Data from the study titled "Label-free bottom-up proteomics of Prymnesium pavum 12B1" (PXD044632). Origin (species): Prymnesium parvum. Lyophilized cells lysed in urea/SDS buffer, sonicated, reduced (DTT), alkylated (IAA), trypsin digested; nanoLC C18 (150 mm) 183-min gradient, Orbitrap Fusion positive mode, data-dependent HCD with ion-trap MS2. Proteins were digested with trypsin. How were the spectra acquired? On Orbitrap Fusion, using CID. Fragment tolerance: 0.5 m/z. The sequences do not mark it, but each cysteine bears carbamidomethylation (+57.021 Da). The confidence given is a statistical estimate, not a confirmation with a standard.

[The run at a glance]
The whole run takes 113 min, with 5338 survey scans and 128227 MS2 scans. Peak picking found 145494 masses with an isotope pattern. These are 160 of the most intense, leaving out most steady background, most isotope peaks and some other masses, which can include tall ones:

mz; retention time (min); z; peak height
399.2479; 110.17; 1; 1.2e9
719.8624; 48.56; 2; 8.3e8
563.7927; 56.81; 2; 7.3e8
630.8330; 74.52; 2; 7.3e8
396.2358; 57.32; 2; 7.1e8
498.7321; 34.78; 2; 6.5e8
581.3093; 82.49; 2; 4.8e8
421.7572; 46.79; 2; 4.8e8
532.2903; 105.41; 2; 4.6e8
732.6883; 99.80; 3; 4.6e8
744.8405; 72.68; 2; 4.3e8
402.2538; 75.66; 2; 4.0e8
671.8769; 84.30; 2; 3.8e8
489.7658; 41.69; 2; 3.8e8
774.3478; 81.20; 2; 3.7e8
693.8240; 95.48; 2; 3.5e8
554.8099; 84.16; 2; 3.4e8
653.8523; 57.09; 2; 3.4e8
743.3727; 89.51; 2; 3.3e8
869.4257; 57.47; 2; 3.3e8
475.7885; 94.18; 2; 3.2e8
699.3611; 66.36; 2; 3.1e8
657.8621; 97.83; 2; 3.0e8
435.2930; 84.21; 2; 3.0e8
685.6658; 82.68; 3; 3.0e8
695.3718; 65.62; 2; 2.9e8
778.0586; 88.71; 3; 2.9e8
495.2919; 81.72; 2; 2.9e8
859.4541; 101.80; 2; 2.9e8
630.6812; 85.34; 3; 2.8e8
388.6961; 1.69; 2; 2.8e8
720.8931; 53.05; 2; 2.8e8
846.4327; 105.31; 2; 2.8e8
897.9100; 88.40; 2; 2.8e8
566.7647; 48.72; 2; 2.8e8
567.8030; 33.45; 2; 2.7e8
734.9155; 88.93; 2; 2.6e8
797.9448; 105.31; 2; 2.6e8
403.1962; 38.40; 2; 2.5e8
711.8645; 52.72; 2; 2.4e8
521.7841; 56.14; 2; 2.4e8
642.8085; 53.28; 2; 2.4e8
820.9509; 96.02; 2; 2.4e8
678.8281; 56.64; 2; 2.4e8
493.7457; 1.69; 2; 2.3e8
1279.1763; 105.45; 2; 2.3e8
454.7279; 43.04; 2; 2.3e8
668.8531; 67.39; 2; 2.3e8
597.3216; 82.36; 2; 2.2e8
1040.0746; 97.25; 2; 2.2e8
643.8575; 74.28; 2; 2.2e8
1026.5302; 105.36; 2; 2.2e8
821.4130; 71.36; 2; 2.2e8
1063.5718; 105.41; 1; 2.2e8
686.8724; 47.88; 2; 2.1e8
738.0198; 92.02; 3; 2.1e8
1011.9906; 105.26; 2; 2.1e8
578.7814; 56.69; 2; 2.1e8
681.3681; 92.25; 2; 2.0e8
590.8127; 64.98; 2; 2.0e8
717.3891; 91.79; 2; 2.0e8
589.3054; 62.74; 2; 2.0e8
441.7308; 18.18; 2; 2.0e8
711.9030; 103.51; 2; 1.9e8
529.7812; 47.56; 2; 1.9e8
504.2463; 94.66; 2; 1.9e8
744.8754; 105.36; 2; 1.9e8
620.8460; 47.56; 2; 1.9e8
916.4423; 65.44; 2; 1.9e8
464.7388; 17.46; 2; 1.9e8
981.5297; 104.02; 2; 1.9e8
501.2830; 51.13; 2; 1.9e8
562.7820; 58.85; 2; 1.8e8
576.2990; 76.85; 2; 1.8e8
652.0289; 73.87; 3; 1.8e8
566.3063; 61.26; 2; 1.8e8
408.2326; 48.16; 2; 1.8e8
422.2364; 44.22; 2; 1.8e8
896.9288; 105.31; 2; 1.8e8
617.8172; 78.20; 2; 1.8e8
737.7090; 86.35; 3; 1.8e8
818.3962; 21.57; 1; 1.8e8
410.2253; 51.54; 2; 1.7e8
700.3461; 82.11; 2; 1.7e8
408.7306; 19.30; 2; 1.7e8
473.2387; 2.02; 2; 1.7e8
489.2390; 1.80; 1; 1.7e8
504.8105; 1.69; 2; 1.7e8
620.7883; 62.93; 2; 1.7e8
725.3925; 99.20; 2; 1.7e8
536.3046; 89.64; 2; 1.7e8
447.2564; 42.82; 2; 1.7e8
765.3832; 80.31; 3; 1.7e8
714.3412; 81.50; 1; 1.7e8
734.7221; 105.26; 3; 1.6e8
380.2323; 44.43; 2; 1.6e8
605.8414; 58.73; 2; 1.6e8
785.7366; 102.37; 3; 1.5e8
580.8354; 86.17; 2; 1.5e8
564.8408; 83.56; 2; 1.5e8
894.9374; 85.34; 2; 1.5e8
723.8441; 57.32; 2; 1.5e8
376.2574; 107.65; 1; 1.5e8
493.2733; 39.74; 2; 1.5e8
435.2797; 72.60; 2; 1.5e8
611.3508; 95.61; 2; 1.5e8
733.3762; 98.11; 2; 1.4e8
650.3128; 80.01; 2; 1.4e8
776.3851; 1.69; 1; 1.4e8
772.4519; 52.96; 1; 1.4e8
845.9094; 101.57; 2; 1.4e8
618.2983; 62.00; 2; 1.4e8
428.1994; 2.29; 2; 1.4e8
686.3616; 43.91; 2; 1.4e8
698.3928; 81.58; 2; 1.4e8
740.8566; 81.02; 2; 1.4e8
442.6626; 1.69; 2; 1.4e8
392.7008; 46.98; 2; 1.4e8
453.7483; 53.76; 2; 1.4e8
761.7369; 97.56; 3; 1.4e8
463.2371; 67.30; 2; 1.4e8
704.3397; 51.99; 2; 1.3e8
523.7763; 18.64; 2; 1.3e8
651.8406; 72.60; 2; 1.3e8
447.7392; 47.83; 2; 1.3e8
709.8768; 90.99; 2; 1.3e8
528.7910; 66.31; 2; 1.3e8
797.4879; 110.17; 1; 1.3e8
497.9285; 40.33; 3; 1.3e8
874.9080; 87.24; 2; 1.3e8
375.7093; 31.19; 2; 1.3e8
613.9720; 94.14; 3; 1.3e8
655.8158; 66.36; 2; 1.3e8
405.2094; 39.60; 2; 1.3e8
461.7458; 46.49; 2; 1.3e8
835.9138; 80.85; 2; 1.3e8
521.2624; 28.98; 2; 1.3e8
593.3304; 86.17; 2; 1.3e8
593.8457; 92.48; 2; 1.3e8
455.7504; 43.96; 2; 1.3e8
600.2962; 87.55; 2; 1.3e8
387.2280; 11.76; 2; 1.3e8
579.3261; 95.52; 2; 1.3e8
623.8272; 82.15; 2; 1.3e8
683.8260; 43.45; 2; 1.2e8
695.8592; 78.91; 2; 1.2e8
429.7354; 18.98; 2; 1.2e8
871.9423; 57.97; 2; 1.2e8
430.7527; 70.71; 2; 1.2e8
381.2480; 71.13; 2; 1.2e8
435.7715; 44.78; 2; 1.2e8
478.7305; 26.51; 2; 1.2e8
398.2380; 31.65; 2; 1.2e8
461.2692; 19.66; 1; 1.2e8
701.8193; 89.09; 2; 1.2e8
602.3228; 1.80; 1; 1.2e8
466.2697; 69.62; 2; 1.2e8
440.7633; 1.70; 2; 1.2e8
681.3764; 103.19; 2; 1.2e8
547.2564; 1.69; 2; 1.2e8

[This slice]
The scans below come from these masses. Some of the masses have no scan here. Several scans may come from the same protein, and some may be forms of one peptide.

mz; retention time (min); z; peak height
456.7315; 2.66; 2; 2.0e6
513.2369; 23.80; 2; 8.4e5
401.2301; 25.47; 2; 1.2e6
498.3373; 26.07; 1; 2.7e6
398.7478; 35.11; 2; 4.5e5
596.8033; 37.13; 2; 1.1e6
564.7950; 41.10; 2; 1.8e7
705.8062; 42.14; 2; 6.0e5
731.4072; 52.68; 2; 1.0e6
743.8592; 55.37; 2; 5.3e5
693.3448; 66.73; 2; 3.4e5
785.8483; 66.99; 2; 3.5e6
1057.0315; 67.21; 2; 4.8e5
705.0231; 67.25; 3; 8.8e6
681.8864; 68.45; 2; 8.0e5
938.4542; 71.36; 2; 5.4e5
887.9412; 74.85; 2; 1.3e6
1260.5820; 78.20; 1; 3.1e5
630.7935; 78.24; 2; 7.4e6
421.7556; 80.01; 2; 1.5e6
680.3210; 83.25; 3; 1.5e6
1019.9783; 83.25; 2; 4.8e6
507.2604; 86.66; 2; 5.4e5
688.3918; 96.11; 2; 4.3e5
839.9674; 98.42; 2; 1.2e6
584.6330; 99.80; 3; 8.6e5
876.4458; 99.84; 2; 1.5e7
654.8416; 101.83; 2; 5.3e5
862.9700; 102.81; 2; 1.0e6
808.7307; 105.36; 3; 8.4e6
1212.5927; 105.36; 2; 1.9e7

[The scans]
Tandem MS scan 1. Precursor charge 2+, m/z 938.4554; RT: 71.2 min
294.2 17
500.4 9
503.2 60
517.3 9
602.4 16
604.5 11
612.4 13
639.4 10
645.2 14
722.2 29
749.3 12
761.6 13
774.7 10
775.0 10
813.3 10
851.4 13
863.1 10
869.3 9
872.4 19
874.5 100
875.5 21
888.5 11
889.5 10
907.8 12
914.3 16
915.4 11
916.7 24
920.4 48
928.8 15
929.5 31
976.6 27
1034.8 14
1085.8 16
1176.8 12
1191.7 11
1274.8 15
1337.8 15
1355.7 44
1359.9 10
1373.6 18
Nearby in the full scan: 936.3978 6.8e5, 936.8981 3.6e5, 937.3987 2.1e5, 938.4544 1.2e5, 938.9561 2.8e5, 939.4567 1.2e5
Peak assignments: 503.2 is y4, 1355.7 is b15-H2O, 929.5 is p-H2O^2+, 976.6 is y9, 1373.6 is b15, 602.4 is y5, 1274.8 is b14, 612.4 is b7-NH3, 1176.8 is y11, 500.4 is b6
Top hit: GSAVANEASLTGESVPQMK (confidence 90%)
Protein: Cation-transporting ATPase (AB1Y20_000527, A0AB34KAP0)

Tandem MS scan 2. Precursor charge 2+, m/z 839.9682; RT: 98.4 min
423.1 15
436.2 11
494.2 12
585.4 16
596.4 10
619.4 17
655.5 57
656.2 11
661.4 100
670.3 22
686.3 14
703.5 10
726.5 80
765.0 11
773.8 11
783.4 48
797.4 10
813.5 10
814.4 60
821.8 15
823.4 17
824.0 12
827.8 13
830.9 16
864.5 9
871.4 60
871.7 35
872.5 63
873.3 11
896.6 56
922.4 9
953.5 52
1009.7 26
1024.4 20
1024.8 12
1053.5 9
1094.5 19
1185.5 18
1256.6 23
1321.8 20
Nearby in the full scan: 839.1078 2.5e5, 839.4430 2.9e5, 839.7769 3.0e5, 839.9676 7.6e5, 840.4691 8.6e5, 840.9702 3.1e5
Peak assignments: 661.4 is y15^2+, 726.5 is y8, 655.5 is y7, 896.6 is y10, 953.5 is b10, 783.4 is b8, 1009.7 is y11, 670.3 is b7, 1321.8 is y15, 1024.4 is b11, 830.9 is p-H2O^2+
Top hit: DLEPSGALGIAPALGVAK (confidence 90%)
Protein: CCR4-NOT transcription complex subunit 3 (AB1Y20_000584, A0AB34K8F4)

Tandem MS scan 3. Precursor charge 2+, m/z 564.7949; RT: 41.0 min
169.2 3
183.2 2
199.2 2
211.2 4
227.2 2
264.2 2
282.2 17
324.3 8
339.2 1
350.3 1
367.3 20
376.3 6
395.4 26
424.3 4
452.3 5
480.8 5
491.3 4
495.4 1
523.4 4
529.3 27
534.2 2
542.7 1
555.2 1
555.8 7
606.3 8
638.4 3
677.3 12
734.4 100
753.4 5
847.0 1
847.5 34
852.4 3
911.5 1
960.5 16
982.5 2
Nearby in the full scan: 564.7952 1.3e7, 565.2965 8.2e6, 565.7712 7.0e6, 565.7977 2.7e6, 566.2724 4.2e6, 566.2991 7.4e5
Peak assignments: 734.4 is y8, 847.5 is y9, 529.3 is y11^2+, 395.4 is b4, 367.3 is a4, 282.2 is b3, 960.5 is y10, 677.3 is y7, 606.3 is y6, 555.8 is p-H2O^2+, 376.3 is y4, 452.3 is b5, 753.4 is b8, 480.8 is y10^2+, 523.4 is b6, 491.3 is y5, 638.4 is b7, 169.2 is b2, 982.5 is b11, 264.2 is b3-H2O, 911.5 is b10
Top hit: APLLGADDSAAK (confidence 99%)
Protein: Major facilitator superfamily (MFS) profile domain-containing protein (AB1Y20_020884, A0AB34JYI1)

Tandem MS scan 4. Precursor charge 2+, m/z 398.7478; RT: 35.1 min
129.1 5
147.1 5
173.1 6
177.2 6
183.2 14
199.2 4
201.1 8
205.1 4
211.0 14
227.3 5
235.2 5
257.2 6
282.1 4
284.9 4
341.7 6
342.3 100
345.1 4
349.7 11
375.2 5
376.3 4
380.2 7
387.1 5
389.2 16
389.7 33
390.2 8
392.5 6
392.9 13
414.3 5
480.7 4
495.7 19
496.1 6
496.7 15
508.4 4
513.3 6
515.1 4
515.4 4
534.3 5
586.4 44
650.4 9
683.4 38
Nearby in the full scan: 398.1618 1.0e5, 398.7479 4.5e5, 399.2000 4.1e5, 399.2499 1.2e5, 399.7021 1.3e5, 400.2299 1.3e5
Peak assignments: 342.3 is y7^2+, 586.4 is y6, 683.4 is y7, 389.7 is p-H2O^2+, 183.2 is a2, 211.0 is b2, 650.4 is b7, 129.1 is y1-H2O, 147.1 is y1, 414.3 is y4, 282.1 is b3, 515.4 is y5
Top hit: LPATGPIK (confidence 85%)
Protein: Glycosyltransferase family 28 N-terminal domain-containing protein (AB1Y20_017311, A0AB34JL93)

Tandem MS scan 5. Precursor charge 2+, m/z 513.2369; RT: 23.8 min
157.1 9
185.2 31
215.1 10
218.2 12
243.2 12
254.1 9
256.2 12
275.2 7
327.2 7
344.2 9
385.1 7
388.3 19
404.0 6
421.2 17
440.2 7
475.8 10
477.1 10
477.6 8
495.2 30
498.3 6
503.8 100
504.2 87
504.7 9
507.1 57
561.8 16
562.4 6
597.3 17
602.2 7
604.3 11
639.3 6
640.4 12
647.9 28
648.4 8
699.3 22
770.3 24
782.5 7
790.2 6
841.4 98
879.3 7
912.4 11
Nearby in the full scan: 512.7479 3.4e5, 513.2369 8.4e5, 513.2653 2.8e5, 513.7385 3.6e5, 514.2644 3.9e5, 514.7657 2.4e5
Peak assignments: 503.8 is p-H2O^2+, 841.4 is y7, 185.2 is b2, 770.3 is y6, 699.3 is y5, 421.2 is y7^2+, 256.2 is b3, 912.4 is y8, 157.1 is a2, 327.2 is b4, 879.3 is b8
Top hit: LAAANCYDK (confidence 99%)
Protein: Adenosine kinase (AB1Y20_022807, A0AB34JEE0)

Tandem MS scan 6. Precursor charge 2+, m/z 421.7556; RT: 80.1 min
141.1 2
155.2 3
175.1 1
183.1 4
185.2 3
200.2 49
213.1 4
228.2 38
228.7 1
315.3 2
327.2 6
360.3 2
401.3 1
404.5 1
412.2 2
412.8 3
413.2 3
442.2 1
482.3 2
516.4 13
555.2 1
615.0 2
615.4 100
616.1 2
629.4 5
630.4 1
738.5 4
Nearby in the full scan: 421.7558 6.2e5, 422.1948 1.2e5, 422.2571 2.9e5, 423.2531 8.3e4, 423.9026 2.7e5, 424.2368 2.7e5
Peak assignments: 615.4 is y5, 200.2 is a2, 228.2 is b2, 516.4 is y4, 327.2 is b3, 412.8 is p-H2O^2+, 401.3 is y3, 175.1 is y1
Top hit: NIVDLIR (confidence 99%)
Protein: Cation-transporting ATPase (AB1Y20_000527, A0AB34KAP0)

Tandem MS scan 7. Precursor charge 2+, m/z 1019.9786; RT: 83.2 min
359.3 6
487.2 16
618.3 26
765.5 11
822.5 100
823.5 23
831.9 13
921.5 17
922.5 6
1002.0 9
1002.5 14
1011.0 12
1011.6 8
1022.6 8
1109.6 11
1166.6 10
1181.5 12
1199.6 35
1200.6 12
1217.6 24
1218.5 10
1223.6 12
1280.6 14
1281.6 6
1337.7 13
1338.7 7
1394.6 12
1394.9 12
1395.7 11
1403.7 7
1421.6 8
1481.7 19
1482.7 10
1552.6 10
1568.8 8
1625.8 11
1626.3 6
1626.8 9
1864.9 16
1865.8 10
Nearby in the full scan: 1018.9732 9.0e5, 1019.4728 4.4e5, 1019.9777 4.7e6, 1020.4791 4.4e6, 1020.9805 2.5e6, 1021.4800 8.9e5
Peak assignments: 822.5 is y7, 1199.6 is b16-H2O, 618.3 is y5, 1217.6 is b16, 823.5 is y7 iso1, 1481.7 is y16, 921.5 is y8, 1864.9 is b22, 487.2 is y4, 1280.6 is y13, 1337.7 is y14, 1394.6 is y15, 1223.6 is y12, 1200.6 is b16-H2O iso1, 1011.0 is p-H2O^2+, 1625.8 is y18, 1109.6 is y10, 765.5 is y6, 1166.6 is y11, 1218.5 is b16 iso1, 1552.6 is b19, 1865.8 is b22 iso1, 1482.7 is y16 iso1, 1568.8 is y17, 1421.6 is b18, 1022.6 is y9, 1338.7 is y14 iso1, 1403.7 is b18-H2O, 922.5 is y8 iso1, 359.3 is y3, 1281.6 is y13 iso1
Top hit: AAEAAGSSGGGGGSTVGFMQALR (confidence 99%)
Protein: Major facilitator superfamily (MFS) profile domain-containing protein (AB1Y20_020884, A0AB34JYI1)

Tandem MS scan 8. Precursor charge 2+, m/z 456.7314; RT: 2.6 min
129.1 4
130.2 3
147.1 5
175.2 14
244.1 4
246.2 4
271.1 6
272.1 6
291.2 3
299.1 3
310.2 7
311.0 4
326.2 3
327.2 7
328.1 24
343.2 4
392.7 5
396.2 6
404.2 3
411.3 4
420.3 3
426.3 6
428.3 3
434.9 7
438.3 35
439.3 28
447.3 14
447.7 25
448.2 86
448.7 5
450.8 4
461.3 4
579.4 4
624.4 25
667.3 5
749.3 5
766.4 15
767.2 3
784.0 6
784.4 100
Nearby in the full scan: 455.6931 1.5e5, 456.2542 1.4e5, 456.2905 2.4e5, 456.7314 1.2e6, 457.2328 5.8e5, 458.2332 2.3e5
Peak assignments: 784.4 is y6, 447.7 is p-H2O^2+, 624.4 is y5, 766.4 is b6, 271.1 is b2-H2O, 147.1 is y1, 392.7 is y6^2+, 667.3 is b5, 246.2 is y2, 343.2 is y3-NH3, 129.1 is y1-H2O, 461.3 is y4
Top hit: KCYTNVK (confidence 99%)
Protein: Major facilitator superfamily (MFS) profile domain-containing protein (AB1Y20_020884, A0AB34JYI1)

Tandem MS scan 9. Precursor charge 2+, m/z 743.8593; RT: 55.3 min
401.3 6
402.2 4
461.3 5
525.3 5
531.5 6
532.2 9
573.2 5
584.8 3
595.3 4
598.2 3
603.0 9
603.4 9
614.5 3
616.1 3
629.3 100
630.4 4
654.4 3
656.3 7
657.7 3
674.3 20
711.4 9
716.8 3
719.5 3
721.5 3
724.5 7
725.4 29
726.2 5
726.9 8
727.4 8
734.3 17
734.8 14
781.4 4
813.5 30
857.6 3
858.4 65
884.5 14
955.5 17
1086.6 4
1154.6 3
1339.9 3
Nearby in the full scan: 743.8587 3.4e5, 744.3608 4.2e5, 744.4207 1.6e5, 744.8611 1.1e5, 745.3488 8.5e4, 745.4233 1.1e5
Peak assignments: 629.3 is y6, 858.4 is b9, 813.5 is y8, 725.4 is y7-NH3, 674.3 is b7, 955.5 is y10 or b10, 734.8 is p-H2O^2+, 884.5 is y9, 532.2 is b5 or y5, 603.4 is b6, 727.4 is b8-H2O, 724.5 is y7-H2O, 656.3 is b7-H2O, 401.3 is b4, 461.3 is y4, 630.4 is y6 iso1, 1086.6 is y11, 1154.6 is b12
Top hit: AEEAMAAALPAQDAK (confidence 99%)
Protein: CCR4-NOT transcription complex subunit 3 (AB1Y20_000584, A0AB34K8F4)

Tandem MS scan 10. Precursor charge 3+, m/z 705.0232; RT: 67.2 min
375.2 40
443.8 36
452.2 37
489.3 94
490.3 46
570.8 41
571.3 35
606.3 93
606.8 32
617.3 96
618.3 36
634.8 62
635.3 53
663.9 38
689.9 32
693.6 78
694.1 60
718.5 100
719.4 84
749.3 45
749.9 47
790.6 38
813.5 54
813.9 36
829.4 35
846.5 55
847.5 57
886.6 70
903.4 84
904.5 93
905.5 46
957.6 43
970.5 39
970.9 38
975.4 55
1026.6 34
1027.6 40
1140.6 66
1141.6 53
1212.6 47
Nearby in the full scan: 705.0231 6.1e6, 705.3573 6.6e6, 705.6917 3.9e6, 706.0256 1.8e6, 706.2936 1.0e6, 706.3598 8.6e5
Peak assignments: 718.5 is y6, 617.3 is y5, 489.3 is y4, 606.3 is b11^2+, 903.4 is y9, 634.8 is b12^2+, 846.5 is y8, 635.3 is b6, 375.2 is y3, 970.5 is b19^2+, 618.3 is y5 iso1, 1026.6 is b9
Top hit: LADTHPVEYIAGGATQNSIR (confidence 99%)
Protein: Adenosine kinase (AB1Y20_022807, A0AB34JEE0)

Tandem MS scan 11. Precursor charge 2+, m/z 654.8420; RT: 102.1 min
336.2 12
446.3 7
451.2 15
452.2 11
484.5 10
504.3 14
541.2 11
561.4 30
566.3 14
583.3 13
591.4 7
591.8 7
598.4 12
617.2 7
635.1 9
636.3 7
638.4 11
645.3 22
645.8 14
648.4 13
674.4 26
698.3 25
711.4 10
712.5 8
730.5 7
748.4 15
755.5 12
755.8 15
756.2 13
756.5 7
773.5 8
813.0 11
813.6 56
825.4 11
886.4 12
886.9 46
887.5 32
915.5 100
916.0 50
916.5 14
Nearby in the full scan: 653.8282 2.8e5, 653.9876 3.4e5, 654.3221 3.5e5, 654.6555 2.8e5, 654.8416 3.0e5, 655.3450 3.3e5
Peak assignments: 561.4 is y5, 674.4 is y6, 748.4 is b7, 645.8 is p-H2O^2+, 504.3 is y4, 635.1 is b6, 773.5 is y7, 730.5 is b7-H2O, 617.2 is b6-H2O
Top hit: SFDDAVIGPFIK (confidence 90%)
Protein: Uncharacterized protein (AB1Y20_015756, A0AB34JY09)

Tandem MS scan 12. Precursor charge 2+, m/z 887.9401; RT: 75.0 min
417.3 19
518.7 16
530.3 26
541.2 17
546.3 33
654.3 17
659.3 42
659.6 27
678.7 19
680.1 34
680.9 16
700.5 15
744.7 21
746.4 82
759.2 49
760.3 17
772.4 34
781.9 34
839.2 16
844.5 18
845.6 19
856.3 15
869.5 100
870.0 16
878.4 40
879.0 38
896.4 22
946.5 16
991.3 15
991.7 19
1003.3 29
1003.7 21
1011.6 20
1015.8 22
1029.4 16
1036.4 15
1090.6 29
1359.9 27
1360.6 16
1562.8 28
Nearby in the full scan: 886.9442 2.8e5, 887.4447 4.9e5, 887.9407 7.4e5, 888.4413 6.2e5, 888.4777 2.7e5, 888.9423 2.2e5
Peak assignments: 746.4 is y6, 659.3 is y5, 878.4 is p-H2O^2+, 781.9 is y14^2+, 772.4 is b7, 546.3 is y4, 1090.6 is y10, 1562.8 is y14, 1003.7 is y9, 1011.6 is b10-H2O, 417.3 is y3, 845.6 is y7, 946.5 is y8
Top hit: VIDQDNSGTVSLEEIR (confidence 99%)
Protein: EF-hand domain-containing protein (AB1Y20_011777, A0AB34IKD0)

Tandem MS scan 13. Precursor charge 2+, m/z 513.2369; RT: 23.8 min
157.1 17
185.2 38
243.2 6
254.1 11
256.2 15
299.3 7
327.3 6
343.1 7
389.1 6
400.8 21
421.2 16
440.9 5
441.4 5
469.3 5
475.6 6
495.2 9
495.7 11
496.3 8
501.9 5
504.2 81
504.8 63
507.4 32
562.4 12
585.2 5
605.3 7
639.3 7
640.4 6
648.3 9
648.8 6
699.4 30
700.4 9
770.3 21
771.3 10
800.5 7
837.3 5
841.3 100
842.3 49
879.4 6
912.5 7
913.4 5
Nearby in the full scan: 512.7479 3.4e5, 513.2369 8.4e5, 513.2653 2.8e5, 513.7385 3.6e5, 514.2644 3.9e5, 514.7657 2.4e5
The same precursor as scan 5 and at about the same time. The peaks in common include scan 5's b3, b4, b8, y5, y6, y7, y7^2+ and y8.
Peak assignments: 841.3 is y7, 504.2 is p-H2O^2+, 842.3 is y7 iso1, 185.2 is b2, 699.4 is y5, 770.3 is y6, 157.1 is a2, 421.2 is y7^2+, 256.2 is b3, 771.3 is y6 iso1, 700.4 is y5 iso1, 912.5 is y8, 299.3 is a4, 879.4 is b8, 327.3 is b4, 585.2 is y4, 913.4 is y8 iso1, 441.4 is b5
Top hit: LAAANCYDK (confidence 99%)
Protein: Adenosine kinase (AB1Y20_022807, A0AB34JEE0)

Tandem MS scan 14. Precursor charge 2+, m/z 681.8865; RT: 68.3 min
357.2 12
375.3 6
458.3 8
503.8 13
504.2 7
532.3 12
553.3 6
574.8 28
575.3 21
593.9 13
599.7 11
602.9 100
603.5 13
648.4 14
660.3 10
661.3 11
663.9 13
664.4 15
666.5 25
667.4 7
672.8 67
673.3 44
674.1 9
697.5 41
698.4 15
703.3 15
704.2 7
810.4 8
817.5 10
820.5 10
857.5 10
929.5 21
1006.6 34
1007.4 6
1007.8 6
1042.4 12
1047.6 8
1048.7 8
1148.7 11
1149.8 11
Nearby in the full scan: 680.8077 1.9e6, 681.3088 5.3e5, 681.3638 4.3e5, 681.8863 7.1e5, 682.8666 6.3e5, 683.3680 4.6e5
Peak assignments: 602.9 is y12^2+, 672.8 is p-H2O^2+, 697.5 is y7, 1006.6 is y10, 666.5 is b7, 698.4 is y7 iso1, 648.4 is b7-H2O, 503.8 is y10^2+, 357.2 is b4, 810.4 is y8, 458.3 is y4, 667.4 is b7 iso1, 1007.4 is y10 iso1, 553.3 is b6
Top hit: SAPTPVLPAAPSVR (confidence 90%)
Protein: CCR4-NOT transcription complex subunit 3 (AB1Y20_000584, A0AB34K8F4)

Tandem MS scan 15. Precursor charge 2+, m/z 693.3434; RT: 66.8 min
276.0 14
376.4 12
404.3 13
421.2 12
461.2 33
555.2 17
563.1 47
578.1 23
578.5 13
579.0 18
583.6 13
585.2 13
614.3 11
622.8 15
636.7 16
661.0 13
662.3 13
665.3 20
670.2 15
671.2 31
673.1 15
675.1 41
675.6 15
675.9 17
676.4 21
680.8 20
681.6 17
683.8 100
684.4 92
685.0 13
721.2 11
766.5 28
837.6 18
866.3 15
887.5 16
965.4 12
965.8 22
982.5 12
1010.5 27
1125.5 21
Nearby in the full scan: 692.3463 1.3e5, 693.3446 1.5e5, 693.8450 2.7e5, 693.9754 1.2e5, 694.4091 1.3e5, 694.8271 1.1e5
Peak assignments: 684.4 is p-H2O^2+, 563.1 is y11^2+, 461.2 is y5, 766.5 is y8, 965.8 is y10, 1125.5 is y11, 665.3 is y7, 837.6 is y9, 636.7 is y12^2+, 404.3 is y4, 421.2 is b3, 982.5 is b9, 721.2 is b6
Top hit: IFCQATGFGGTVK (confidence 99%)
Protein: Uncharacterized protein (AB1Y20_004633, A0AB34IZU0)

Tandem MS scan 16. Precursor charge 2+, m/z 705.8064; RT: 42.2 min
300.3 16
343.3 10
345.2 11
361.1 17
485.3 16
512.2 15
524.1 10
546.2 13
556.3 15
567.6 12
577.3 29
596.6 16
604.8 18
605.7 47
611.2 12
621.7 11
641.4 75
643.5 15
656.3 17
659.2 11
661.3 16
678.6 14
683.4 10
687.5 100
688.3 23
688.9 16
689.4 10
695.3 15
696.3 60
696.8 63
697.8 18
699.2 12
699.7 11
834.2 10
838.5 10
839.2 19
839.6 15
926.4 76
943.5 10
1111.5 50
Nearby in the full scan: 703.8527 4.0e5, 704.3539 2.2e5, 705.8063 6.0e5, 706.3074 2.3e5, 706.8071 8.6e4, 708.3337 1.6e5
Peak assignments: 687.5 is b7, 926.4 is y8, 696.8 is p-H2O^2+, 1111.5 is y10, 605.7 is y11^2+, 577.3 is y5, 688.3 is b7 iso1, 839.2 is y7, 361.1 is y3, 300.3 is b3, 485.3 is b5, 556.3 is y10^2+, 834.2 is b8
Top hit: AEVGQSDFSEGER (confidence 99%)
Protein: EF-hand domain-containing protein (AB1Y20_011777, A0AB34IKD0)

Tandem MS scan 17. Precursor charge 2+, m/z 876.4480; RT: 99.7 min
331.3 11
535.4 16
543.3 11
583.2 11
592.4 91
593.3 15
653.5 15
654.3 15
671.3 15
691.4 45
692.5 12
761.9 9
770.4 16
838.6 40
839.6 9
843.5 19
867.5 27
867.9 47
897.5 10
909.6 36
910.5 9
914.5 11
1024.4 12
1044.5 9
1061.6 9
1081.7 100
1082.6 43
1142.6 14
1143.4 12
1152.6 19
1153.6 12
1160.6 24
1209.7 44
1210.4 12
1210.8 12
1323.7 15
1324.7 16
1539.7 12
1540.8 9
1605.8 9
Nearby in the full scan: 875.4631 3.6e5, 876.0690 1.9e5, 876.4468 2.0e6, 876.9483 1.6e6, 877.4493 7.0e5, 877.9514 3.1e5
Peak assignments: 1081.7 is y11, 592.4 is y6, 691.4 is y7, 1209.7 is y13, 1082.6 is y11 iso1, 838.6 is y8, 909.6 is y9, 867.5 is p-H2O^2+, 1160.6 is b12, 1152.6 is y12, 843.5 is b9, 535.4 is y5, 770.4 is y16^2+, 1324.7 is y14 iso1, 654.3 is b7-NH3, 1323.7 is y14, 671.3 is b7, 593.3 is y6 iso1, 653.5 is b7-H2O or y14-H2O^2+, 1142.6 is b12-H2O, 1539.7 is y16, 1143.4 is b12-H2O iso1, 692.5 is y7 iso1, 1153.6 is y12 iso1, 914.5 is b10, 543.3 is b5, 331.3 is y3, 583.2 is b6-NH3, 897.5 is b10-NH3, 1540.8 is y16 iso1, 1044.5 is b11-NH3, 839.6 is y8 iso1, 910.5 is y9 iso1, 1061.6 is b11, 1605.8 is b17
Top hit: LVDTNGAGDAFVGGFLAK (confidence 99%)
Protein: Adenosine kinase (AB1Y20_022807, A0AB34JEE0)

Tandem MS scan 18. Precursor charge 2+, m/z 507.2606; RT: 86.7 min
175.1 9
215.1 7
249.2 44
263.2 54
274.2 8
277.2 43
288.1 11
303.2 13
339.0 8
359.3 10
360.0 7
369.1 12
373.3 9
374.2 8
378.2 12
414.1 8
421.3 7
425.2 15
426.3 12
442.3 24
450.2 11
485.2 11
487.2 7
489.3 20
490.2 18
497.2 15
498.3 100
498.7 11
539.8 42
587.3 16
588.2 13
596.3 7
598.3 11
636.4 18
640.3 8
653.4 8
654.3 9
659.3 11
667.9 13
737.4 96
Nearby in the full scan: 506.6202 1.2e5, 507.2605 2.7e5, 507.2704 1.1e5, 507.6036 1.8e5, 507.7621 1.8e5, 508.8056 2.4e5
Peak assignments: 498.3 is p-H2O^2+, 737.4 is y5, 249.2 is a2, 277.2 is b2, 636.4 is y4, 303.2 is y2, 378.2 is b3, 450.2 is y3, 175.1 is y1
Top hit: YLTWFQR (confidence 95%)
Protein: CCR4-NOT transcription complex subunit 3 (AB1Y20_000584, A0AB34K8F4)

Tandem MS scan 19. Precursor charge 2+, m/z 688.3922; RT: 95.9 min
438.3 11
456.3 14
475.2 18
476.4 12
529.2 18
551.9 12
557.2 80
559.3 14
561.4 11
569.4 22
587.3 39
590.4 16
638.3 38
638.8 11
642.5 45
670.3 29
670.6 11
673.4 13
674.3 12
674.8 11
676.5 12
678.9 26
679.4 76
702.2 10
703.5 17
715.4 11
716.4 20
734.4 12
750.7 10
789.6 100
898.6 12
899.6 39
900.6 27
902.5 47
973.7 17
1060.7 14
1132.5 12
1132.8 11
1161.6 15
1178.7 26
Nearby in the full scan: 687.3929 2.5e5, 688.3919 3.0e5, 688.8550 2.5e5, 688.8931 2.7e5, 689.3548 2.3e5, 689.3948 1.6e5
Peak assignments: 789.6 is y7, 679.4 is p-H2O^2+, 902.5 is y8, 642.5 is y6, 587.3 is b6, 638.3 is y12^2+, 569.4 is b6-H2O, 716.4 is b7-H2O, 973.7 is y9, 1161.6 is y11, 456.3 is b5-H2O, 1060.7 is y10, 734.4 is b7, 1132.5 is b11
Top hit: TLTSAIFPSLTPK (confidence 99%)
Protein: EF-hand domain-containing protein (AB1Y20_011777, A0AB34IKD0)

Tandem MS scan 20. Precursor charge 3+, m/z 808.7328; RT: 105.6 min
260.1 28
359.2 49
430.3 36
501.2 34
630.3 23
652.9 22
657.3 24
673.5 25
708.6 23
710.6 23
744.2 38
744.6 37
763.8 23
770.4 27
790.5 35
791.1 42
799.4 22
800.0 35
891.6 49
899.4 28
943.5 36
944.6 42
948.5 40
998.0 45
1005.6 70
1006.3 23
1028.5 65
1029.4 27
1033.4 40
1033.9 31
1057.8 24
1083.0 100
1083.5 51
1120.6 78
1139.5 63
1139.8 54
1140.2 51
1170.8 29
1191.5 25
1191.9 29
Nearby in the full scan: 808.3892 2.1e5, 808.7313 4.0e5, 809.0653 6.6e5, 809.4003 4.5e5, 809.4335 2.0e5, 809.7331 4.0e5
Peak assignments: 1083.0 is b20^2+, 1120.6 is y11, 1005.6 is y10, 1028.5 is b9, 1139.5 is b21^2+, 891.6 is y8, 359.2 is y3, 998.0 is b18^2+, 948.5 is y9, 1033.4 is b19^2+, 744.2 is y7, 430.3 is y4, 501.2 is y5, 260.1 is y2, 899.4 is b8, 1029.4 is b9 iso1, 770.4 is b7, 1191.5 is b10, 657.3 is b6, 630.3 is y6, 763.8 is y14^2+, 710.6 is b12^2+, 652.9 is b11^2+
Top hit: TLQQDALEEYLDGGFNEAAVIK (confidence 99%)
Protein: Cytochrome c-553 (AB1Y20_021837, A0AB34JKX0)

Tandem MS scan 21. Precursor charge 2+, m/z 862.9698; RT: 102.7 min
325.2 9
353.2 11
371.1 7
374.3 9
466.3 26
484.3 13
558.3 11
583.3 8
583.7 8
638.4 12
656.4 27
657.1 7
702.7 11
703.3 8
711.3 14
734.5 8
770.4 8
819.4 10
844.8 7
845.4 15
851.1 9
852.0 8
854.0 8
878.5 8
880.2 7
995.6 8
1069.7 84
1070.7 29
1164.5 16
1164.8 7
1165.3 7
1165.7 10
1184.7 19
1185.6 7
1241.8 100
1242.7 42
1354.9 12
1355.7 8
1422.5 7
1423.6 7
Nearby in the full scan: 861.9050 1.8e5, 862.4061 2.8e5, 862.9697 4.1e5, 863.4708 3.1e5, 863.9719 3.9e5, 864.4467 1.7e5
Peak assignments: 1241.8 is y13, 1069.7 is y11, 1242.7 is y13 iso1, 1070.7 is y11 iso1, 656.4 is b7, 466.3 is b5-H2O, 1184.7 is y12, 484.3 is b5, 1354.9 is y14, 638.4 is b7-H2O, 353.2 is b4-H2O, 558.3 is y6, 374.3 is y4, 995.6 is b10, 854.0 is p-H2O^2+, 1355.7 is y14 iso1, 734.5 is y15^2+, 1185.6 is y12 iso1
Top hit: EGALLGDPIETAALAGVK (confidence 99%)
Protein: Cation-transporting ATPase (AB1Y20_000527, A0AB34KAP0)

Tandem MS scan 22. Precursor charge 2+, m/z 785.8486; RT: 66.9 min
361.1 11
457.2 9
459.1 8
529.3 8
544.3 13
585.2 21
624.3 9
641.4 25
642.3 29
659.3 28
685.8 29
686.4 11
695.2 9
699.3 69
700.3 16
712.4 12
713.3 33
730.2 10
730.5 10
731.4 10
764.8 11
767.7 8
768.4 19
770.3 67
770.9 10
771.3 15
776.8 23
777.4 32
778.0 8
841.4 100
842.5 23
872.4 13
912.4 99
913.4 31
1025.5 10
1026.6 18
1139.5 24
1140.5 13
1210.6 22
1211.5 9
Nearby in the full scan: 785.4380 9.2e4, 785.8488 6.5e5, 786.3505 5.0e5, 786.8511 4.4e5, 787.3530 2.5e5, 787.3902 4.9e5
Relative to scan 5, this peptide measures about 545.22 Da heavier. Shared peaks include scan 5's y5, y6, y7 and y8. Moved by the same mass: that scan's b2 to 730.5 (b7 here), b4 to 872.4 (b9 here).
Peak assignments: 841.4 is y7, 912.4 is y8, 699.3 is y5, 770.3 is y6, 713.3 is b7-NH3, 913.4 is y8 iso1, 642.3 is b6-NH3, 685.8 is y12^2+, 659.3 is b6, 641.4 is b6-H2O, 1139.5 is y10, 776.8 is p-H2O^2+, 842.5 is y7 iso1, 1210.6 is y11, 585.2 is y4, 700.3 is y5 iso1, 1140.5 is y10 iso1, 872.4 is b9, 712.4 is b7-H2O, 361.1 is b3, 730.5 is b7, 1025.5 is y9, 1211.5 is y11 iso1, 529.3 is b5-NH3
Top hit: SLCANLAAANCYDK (confidence 99%)
Protein: Adenosine kinase (AB1Y20_022807, A0AB34JEE0)

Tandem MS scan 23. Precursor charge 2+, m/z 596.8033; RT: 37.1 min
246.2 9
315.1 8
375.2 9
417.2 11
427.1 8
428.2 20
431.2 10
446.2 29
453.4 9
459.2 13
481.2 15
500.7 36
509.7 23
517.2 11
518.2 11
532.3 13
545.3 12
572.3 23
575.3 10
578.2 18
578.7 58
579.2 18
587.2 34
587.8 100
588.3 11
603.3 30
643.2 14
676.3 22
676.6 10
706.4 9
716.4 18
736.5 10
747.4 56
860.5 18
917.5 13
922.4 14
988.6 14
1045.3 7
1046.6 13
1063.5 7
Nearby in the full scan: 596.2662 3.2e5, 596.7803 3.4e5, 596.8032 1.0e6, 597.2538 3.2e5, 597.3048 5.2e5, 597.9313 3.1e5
Peak assignments: 587.8 is p-H2O^2+, 747.4 is y7, 446.2 is b5 or y4, 509.7 is y10^2+, 676.3 is y6, 428.2 is b5-H2O, 860.5 is y8, 459.2 is y9^2+, 917.5 is y9, 1046.6 is b11, 517.2 is b6, 575.3 is y5, 375.2 is y3, 246.2 is y2, 315.1 is b4-H2O
Top hit: SSTGLATEAEVK (confidence 99%)
Protein: Cation-transporting ATPase (AB1Y20_000527, A0AB34KAP0)

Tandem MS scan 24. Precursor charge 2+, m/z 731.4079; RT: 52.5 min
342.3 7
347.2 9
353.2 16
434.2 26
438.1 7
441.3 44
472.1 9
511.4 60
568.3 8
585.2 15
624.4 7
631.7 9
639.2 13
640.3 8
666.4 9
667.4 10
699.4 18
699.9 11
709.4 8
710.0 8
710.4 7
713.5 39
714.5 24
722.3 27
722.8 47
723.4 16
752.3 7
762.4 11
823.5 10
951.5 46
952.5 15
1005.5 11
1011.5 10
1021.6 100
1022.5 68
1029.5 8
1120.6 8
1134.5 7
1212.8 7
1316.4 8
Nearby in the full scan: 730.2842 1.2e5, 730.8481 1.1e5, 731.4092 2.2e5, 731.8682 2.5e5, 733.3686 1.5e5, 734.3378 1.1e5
Peak assignments: 1021.6 is y10, 1022.5 is y10 iso1, 511.4 is y5, 722.8 is p-H2O^2+, 951.5 is b10, 441.3 is b5, 952.5 is b10 iso1, 639.2 is y6, 823.5 is b9, 1120.6 is y11, 342.3 is b4, 752.3 is b8
Top hit: AAAQVPLTAQPPAAR (confidence 90%)
Protein: CCR4-NOT transcription complex subunit 3 (AB1Y20_000584, A0AB34K8F4)

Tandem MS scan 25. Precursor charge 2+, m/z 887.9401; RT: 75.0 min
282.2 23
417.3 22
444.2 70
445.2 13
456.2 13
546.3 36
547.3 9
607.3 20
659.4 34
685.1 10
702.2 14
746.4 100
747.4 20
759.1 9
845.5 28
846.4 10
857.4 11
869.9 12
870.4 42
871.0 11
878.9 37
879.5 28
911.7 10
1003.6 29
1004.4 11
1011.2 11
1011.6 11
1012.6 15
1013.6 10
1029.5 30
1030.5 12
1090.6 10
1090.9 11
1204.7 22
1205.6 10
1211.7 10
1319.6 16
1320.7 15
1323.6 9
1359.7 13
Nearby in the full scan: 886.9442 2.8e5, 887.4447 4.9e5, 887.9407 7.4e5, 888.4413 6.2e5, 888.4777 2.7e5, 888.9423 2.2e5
The same precursor as scan 12 and at about the same time. The peaks in common include scan 12's y3, y4, y5, y6, y7, y9 and y10.
Peak assignments: 746.4 is y6, 878.9 is p-H2O^2+, 546.3 is y4, 659.4 is y5, 1029.5 is b10, 1003.6 is y9, 845.5 is y7, 417.3 is y3, 1204.7 is y11, 747.4 is y6 iso1, 1319.6 is y12, 1320.7 is y12 iso1, 456.2 is b4, 1030.5 is b10 iso1, 1011.6 is b10-H2O, 1004.4 is y9 iso1, 1211.7 is b12-H2O, 1090.6 is y10, 846.4 is y7 iso1, 1205.6 is y11 iso1, 547.3 is y4 iso1
Top hit: VIDQDNSGTVSLEEIR (confidence 99%)
Protein: EF-hand domain-containing protein (AB1Y20_011777, A0AB34IKD0)

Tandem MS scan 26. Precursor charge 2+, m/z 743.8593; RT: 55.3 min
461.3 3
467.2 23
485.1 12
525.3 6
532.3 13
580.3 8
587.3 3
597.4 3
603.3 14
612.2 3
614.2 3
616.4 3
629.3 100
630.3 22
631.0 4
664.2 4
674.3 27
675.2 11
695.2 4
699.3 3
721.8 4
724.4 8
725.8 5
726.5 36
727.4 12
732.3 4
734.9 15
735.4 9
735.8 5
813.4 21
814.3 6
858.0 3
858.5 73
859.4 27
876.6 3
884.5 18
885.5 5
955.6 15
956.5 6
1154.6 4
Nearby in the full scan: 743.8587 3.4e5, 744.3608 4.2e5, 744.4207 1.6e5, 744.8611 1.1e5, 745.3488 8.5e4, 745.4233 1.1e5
The same precursor as scan 9 and at about the same time. Recurring here: scan 9's b6, b7, b9, b12, y4, y6, y8 and y9.
Peak assignments: 629.3 is y6, 858.5 is b9, 859.4 is b9 iso1, 674.3 is b7, 630.3 is y6 iso1, 813.4 is y8, 884.5 is y9, 734.9 is p-H2O^2+, 955.6 is y10, 603.3 is b6, 532.3 is y5 or b5, 675.2 is b7 iso1, 724.4 is y7-H2O, 956.5 is y10 iso1, 814.3 is y8 iso1, 885.5 is y9 iso1, 1154.6 is b12, 461.3 is y4
Top hit: AEEAMAAALPAQDAK (confidence 99%)
Protein: CCR4-NOT transcription complex subunit 3 (AB1Y20_000584, A0AB34K8F4)

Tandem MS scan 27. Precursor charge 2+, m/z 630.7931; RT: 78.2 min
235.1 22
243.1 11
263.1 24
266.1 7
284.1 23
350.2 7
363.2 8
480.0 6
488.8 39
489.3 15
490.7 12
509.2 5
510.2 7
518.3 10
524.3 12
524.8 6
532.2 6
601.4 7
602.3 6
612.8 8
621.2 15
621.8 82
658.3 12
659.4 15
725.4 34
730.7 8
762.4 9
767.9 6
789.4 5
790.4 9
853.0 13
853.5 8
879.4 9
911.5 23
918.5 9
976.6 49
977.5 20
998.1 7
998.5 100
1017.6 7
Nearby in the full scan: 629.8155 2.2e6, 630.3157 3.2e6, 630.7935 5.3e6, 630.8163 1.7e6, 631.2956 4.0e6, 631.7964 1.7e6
Peak assignments: 998.5 is y8, 621.8 is p-H2O^2+, 725.4 is y6, 263.1 is b2, 911.5 is y7, 235.1 is a2, 490.7 is y8-H2O^2+, 518.3 is b4-H2O, 363.2 is y3, 510.2 is y4, 350.2 is b3
Top hit: VYSWSQFESK (confidence 99%)
Protein: Cytochrome b-c1 complex subunit 8 (AB1Y20_007507, A0AB34IV84)

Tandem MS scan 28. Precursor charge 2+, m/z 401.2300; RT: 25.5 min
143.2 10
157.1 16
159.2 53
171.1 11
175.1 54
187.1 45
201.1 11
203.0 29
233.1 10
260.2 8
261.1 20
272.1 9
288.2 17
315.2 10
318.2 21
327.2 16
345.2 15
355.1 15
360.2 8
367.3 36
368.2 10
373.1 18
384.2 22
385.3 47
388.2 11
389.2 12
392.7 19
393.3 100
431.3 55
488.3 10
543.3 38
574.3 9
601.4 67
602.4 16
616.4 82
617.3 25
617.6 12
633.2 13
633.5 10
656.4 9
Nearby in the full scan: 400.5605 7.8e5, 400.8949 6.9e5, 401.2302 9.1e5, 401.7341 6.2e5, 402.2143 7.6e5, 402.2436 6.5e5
Peak assignments: 601.4 is y5, 385.3 is b4, 367.3 is b4-H2O, 261.1 is y2, 602.4 is y5 iso1, 201.1 is b2, 368.2 is b4-H2O iso1, 488.3 is y4
Top hit: EALARNK (confidence 50%)
Protein: Cyclic nucleotide-binding domain-containing protein (AB1Y20_017188, A0AB34ICL7), if the peptide is right

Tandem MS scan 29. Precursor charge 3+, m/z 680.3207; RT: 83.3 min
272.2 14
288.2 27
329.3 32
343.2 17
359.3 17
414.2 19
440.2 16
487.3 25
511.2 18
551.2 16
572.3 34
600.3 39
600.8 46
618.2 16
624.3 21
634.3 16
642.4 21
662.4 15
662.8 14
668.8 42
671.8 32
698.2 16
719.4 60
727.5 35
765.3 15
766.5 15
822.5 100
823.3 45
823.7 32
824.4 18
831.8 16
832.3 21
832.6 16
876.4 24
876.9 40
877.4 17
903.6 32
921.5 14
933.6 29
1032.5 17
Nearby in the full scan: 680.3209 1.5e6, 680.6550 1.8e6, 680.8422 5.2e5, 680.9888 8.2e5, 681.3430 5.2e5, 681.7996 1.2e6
Same neutral mass as scan 7, at another charge and at about the same time. Shared peaks include scan 7's y3, y4, y5, y6, y7 and y8.
Peak assignments: 822.5 is y7, 823.3 is y7 iso1, 600.3 is b16-H2O^2+ or y5-H2O, 903.6 is y8-H2O, 288.2 is y2, 487.3 is y4, 876.4 is b21^2+, 414.2 is b5, 343.2 is b4, 359.3 is y3, 698.2 is y15^2+, 618.2 is y5, 765.3 is y6, 272.2 is b3, 921.5 is y8
Top hit: AAEAAGSSGGGGGSTVGFMQALR (confidence 99%)
Protein: Major facilitator superfamily (MFS) profile domain-containing protein (AB1Y20_020884, A0AB34JYI1)

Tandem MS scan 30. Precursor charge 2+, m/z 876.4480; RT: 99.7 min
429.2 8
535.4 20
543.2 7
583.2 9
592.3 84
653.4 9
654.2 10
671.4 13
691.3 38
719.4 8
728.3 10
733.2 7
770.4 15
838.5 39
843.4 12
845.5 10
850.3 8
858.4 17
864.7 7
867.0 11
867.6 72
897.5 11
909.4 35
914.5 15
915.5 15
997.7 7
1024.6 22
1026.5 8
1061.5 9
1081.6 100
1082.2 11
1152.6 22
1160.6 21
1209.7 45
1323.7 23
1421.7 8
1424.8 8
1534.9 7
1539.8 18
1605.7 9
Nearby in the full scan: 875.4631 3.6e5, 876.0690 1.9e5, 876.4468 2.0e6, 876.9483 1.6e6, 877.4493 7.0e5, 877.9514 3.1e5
Same precursor as scan 17 and at about the same time. Recurring here: scan 17's y8, y9, y11, y12, y13, y14, y16 and y16^2+.
Peak assignments: 1081.6 is y11, 592.3 is y6, 867.6 is p-H2O^2+, 1209.7 is y13, 838.5 is y8, 691.3 is y7, 909.4 is y9, 1323.7 is y14, 1024.6 is y10, 1152.6 is y12, 1160.6 is b12, 535.4 is y5, 1539.8 is y16, 914.5 is b10, 770.4 is y16^2+, 671.4 is b7, 843.4 is b9, 897.5 is b10-NH3, 654.2 is b7-NH3, 728.3 is b8, 653.4 is b7-H2O or y14-H2O^2+, 1605.7 is b17, 583.2 is b6-NH3, 1061.5 is b11, 429.2 is b4, 1424.8 is y15, 1421.7 is b15, 543.2 is b5, 1534.9 is b16
Top hit: LVDTNGAGDAFVGGFLAK (confidence 99%)
Protein: Adenosine kinase (AB1Y20_022807, A0AB34JEE0)

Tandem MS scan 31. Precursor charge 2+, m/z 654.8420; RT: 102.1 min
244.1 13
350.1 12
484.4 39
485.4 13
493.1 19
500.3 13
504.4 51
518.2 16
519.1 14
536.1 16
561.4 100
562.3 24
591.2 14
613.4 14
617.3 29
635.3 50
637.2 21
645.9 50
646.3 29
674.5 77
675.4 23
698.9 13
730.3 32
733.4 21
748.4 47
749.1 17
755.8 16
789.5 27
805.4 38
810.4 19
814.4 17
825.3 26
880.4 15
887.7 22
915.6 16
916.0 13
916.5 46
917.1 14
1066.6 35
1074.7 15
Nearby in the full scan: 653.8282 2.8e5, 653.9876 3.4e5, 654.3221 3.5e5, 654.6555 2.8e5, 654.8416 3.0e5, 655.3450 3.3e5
Same precursor as scan 11 and at about the same time. The peaks in common include that scan's b6, b7, y4, y5 and y6.
Peak assignments: 561.4 is y5, 674.5 is y6, 504.4 is y4, 635.3 is b6, 645.9 is p-H2O^2+, 748.4 is b7, 805.4 is b8, 730.3 is b7-H2O, 617.3 is b6-H2O, 562.3 is y5 iso1, 675.4 is y6 iso1, 518.2 is b5-H2O, 536.1 is b5, 1074.7 is y10, 350.1 is b3
Top hit: SFDDAVIGPFIK (confidence 99%)
Protein: Uncharacterized protein (AB1Y20_015756, A0AB34JY09)

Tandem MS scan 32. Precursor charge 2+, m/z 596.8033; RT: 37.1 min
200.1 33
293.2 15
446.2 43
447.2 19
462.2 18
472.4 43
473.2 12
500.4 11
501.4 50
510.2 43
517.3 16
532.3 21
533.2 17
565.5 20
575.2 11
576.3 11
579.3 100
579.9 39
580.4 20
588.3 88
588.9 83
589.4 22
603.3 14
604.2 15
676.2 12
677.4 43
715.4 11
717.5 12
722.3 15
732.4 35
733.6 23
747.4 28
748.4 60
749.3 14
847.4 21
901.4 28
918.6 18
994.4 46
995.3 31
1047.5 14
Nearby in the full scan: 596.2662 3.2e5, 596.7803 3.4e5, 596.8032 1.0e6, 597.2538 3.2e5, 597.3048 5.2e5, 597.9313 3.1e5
Same precursor as scan 23 and at about the same time. Recurring here: scan 23's b6, y5, y6 and y10^2+.
Peak assignments: 588.3 is p-H2O^2+, 446.2 is y4 or b5, 510.2 is y10^2+, 747.4 is y7 or b8, 517.3 is b6, 676.2 is y6, 575.2 is y5
Top hit: SSTGLATEAEVK (confidence 90%)
Protein: Cation-transporting ATPase (AB1Y20_000527, A0AB34KAP0)

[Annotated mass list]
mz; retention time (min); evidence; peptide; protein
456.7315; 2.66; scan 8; KCYTNVK; Major facilitator superfamily (MFS) profile domain-containing protein (A0AB34JYI1)
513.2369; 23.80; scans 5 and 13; LAAANCYDK; Adenosine kinase (A0AB34JEE0)
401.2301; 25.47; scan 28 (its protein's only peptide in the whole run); EALARNK (uncertain); Cyclic nucleotide-binding domain-containing protein (A0AB34ICL7), if the peptide is right (rests on one peptide)
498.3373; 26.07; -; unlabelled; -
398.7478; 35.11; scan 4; LPATGPIK; Glycosyltransferase family 28 N-terminal domain-containing protein (A0AB34JL93)
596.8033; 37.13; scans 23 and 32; SSTGLATEAEVK; Cation-transporting ATPase (A0AB34KAP0)
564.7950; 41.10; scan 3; APLLGADDSAAK; Major facilitator superfamily (MFS) profile domain-containing protein (A0AB34JYI1)
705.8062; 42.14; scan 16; AEVGQSDFSEGER; EF-hand domain-containing protein (A0AB34IKD0)
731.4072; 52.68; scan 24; AAAQVPLTAQPPAAR; CCR4-NOT transcription complex subunit 3 (A0AB34K8F4)
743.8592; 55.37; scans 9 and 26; AEEAMAAALPAQDAK; CCR4-NOT transcription complex subunit 3 (A0AB34K8F4)
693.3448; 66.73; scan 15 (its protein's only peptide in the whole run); IFCQATGFGGTVK; Uncharacterized protein (A0AB34IZU0) (rests on one peptide)
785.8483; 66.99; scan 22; SLCANLAAANCYDK; Adenosine kinase (A0AB34JEE0)
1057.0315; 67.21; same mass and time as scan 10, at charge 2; LADTHPVEYIAGGATQNSIR; Adenosine kinase (A0AB34JEE0)
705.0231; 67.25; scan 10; LADTHPVEYIAGGATQNSIR; Adenosine kinase (A0AB34JEE0)
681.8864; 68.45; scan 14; SAPTPVLPAAPSVR; CCR4-NOT transcription complex subunit 3 (A0AB34K8F4)
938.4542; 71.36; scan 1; GSAVANEASLTGESVPQMK; Cation-transporting ATPase (A0AB34KAP0)
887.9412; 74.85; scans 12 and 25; VIDQDNSGTVSLEEIR; EF-hand domain-containing protein (A0AB34IKD0)
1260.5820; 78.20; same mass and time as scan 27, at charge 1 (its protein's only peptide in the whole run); VYSWSQFESK; Cytochrome b-c1 complex subunit 8 (A0AB34IV84) (rests on one peptide)
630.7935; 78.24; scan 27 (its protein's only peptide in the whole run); VYSWSQFESK; Cytochrome b-c1 complex subunit 8 (A0AB34IV84) (rests on one peptide)
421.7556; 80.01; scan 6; NIVDLIR; Cation-transporting ATPase (A0AB34KAP0)
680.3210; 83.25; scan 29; AAEAAGSSGGGGGSTVGFMQALR; Major facilitator superfamily (MFS) profile domain-containing protein (A0AB34JYI1)
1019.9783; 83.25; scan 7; AAEAAGSSGGGGGSTVGFMQALR; Major facilitator superfamily (MFS) profile domain-containing protein (A0AB34JYI1)
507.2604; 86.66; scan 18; YLTWFQR; CCR4-NOT transcription complex subunit 3 (A0AB34K8F4)
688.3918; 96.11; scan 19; TLTSAIFPSLTPK; EF-hand domain-containing protein (A0AB34IKD0)
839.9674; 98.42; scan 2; DLEPSGALGIAPALGVAK; CCR4-NOT transcription complex subunit 3 (A0AB34K8F4)
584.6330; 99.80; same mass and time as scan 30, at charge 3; LVDTNGAGDAFVGGFLAK; Adenosine kinase (A0AB34JEE0)
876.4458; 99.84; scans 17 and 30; LVDTNGAGDAFVGGFLAK; Adenosine kinase (A0AB34JEE0)
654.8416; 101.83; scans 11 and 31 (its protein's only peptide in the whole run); SFDDAVIGPFIK; Uncharacterized protein (A0AB34JY09) (rests on one peptide)
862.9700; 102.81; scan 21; EGALLGDPIETAALAGVK; Cation-transporting ATPase (A0AB34KAP0)
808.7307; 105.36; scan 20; TLQQDALEEYLDGGFNEAAVIK; Cytochrome c-553 (A0AB34JKX0)
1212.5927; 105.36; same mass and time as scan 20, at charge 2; TLQQDALEEYLDGGFNEAAVIK; Cytochrome c-553 (A0AB34JKX0)

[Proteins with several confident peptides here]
- Scans 1, 6, 21, 23 and 32: 4 peptides of Cation-transporting ATPase (AB1Y20_000527, A0AB34KAP0). These scans cover residues 275-286, 430-448, 674-691 and 1196-1202 of its 1525 residues.
- Scans 2, 9, 14, 18, 24 and 26: 5 peptides of CCR4-NOT transcription complex subunit 3 (AB1Y20_000584, A0AB34K8F4). These scans cover residues 245-259, 334-347, 350-364, 400-417 and 663-669 of its 715 residues.
- Scans 3, 7, 8 and 29: 3 peptides of Major facilitator superfamily (MFS) profile domain-containing protein (AB1Y20_020884, A0AB34JYI1). These scans cover residues 5-16, 40-46 and 225-247 of its 447 residues.
- Scans 5, 10, 13, 17, 22 and 30: 4 peptides of Adenosine kinase (AB1Y20_022807, A0AB34JEE0). These scans cover residues 52-71, 132-145 and 289-306 of its 342 residues.
- Scans 12, 16, 19 and 25: 3 peptides of EF-hand domain-containing protein (AB1Y20_011777, A0AB34IKD0). These scans cover residues 643-671 and 720-732 of its 765 residues.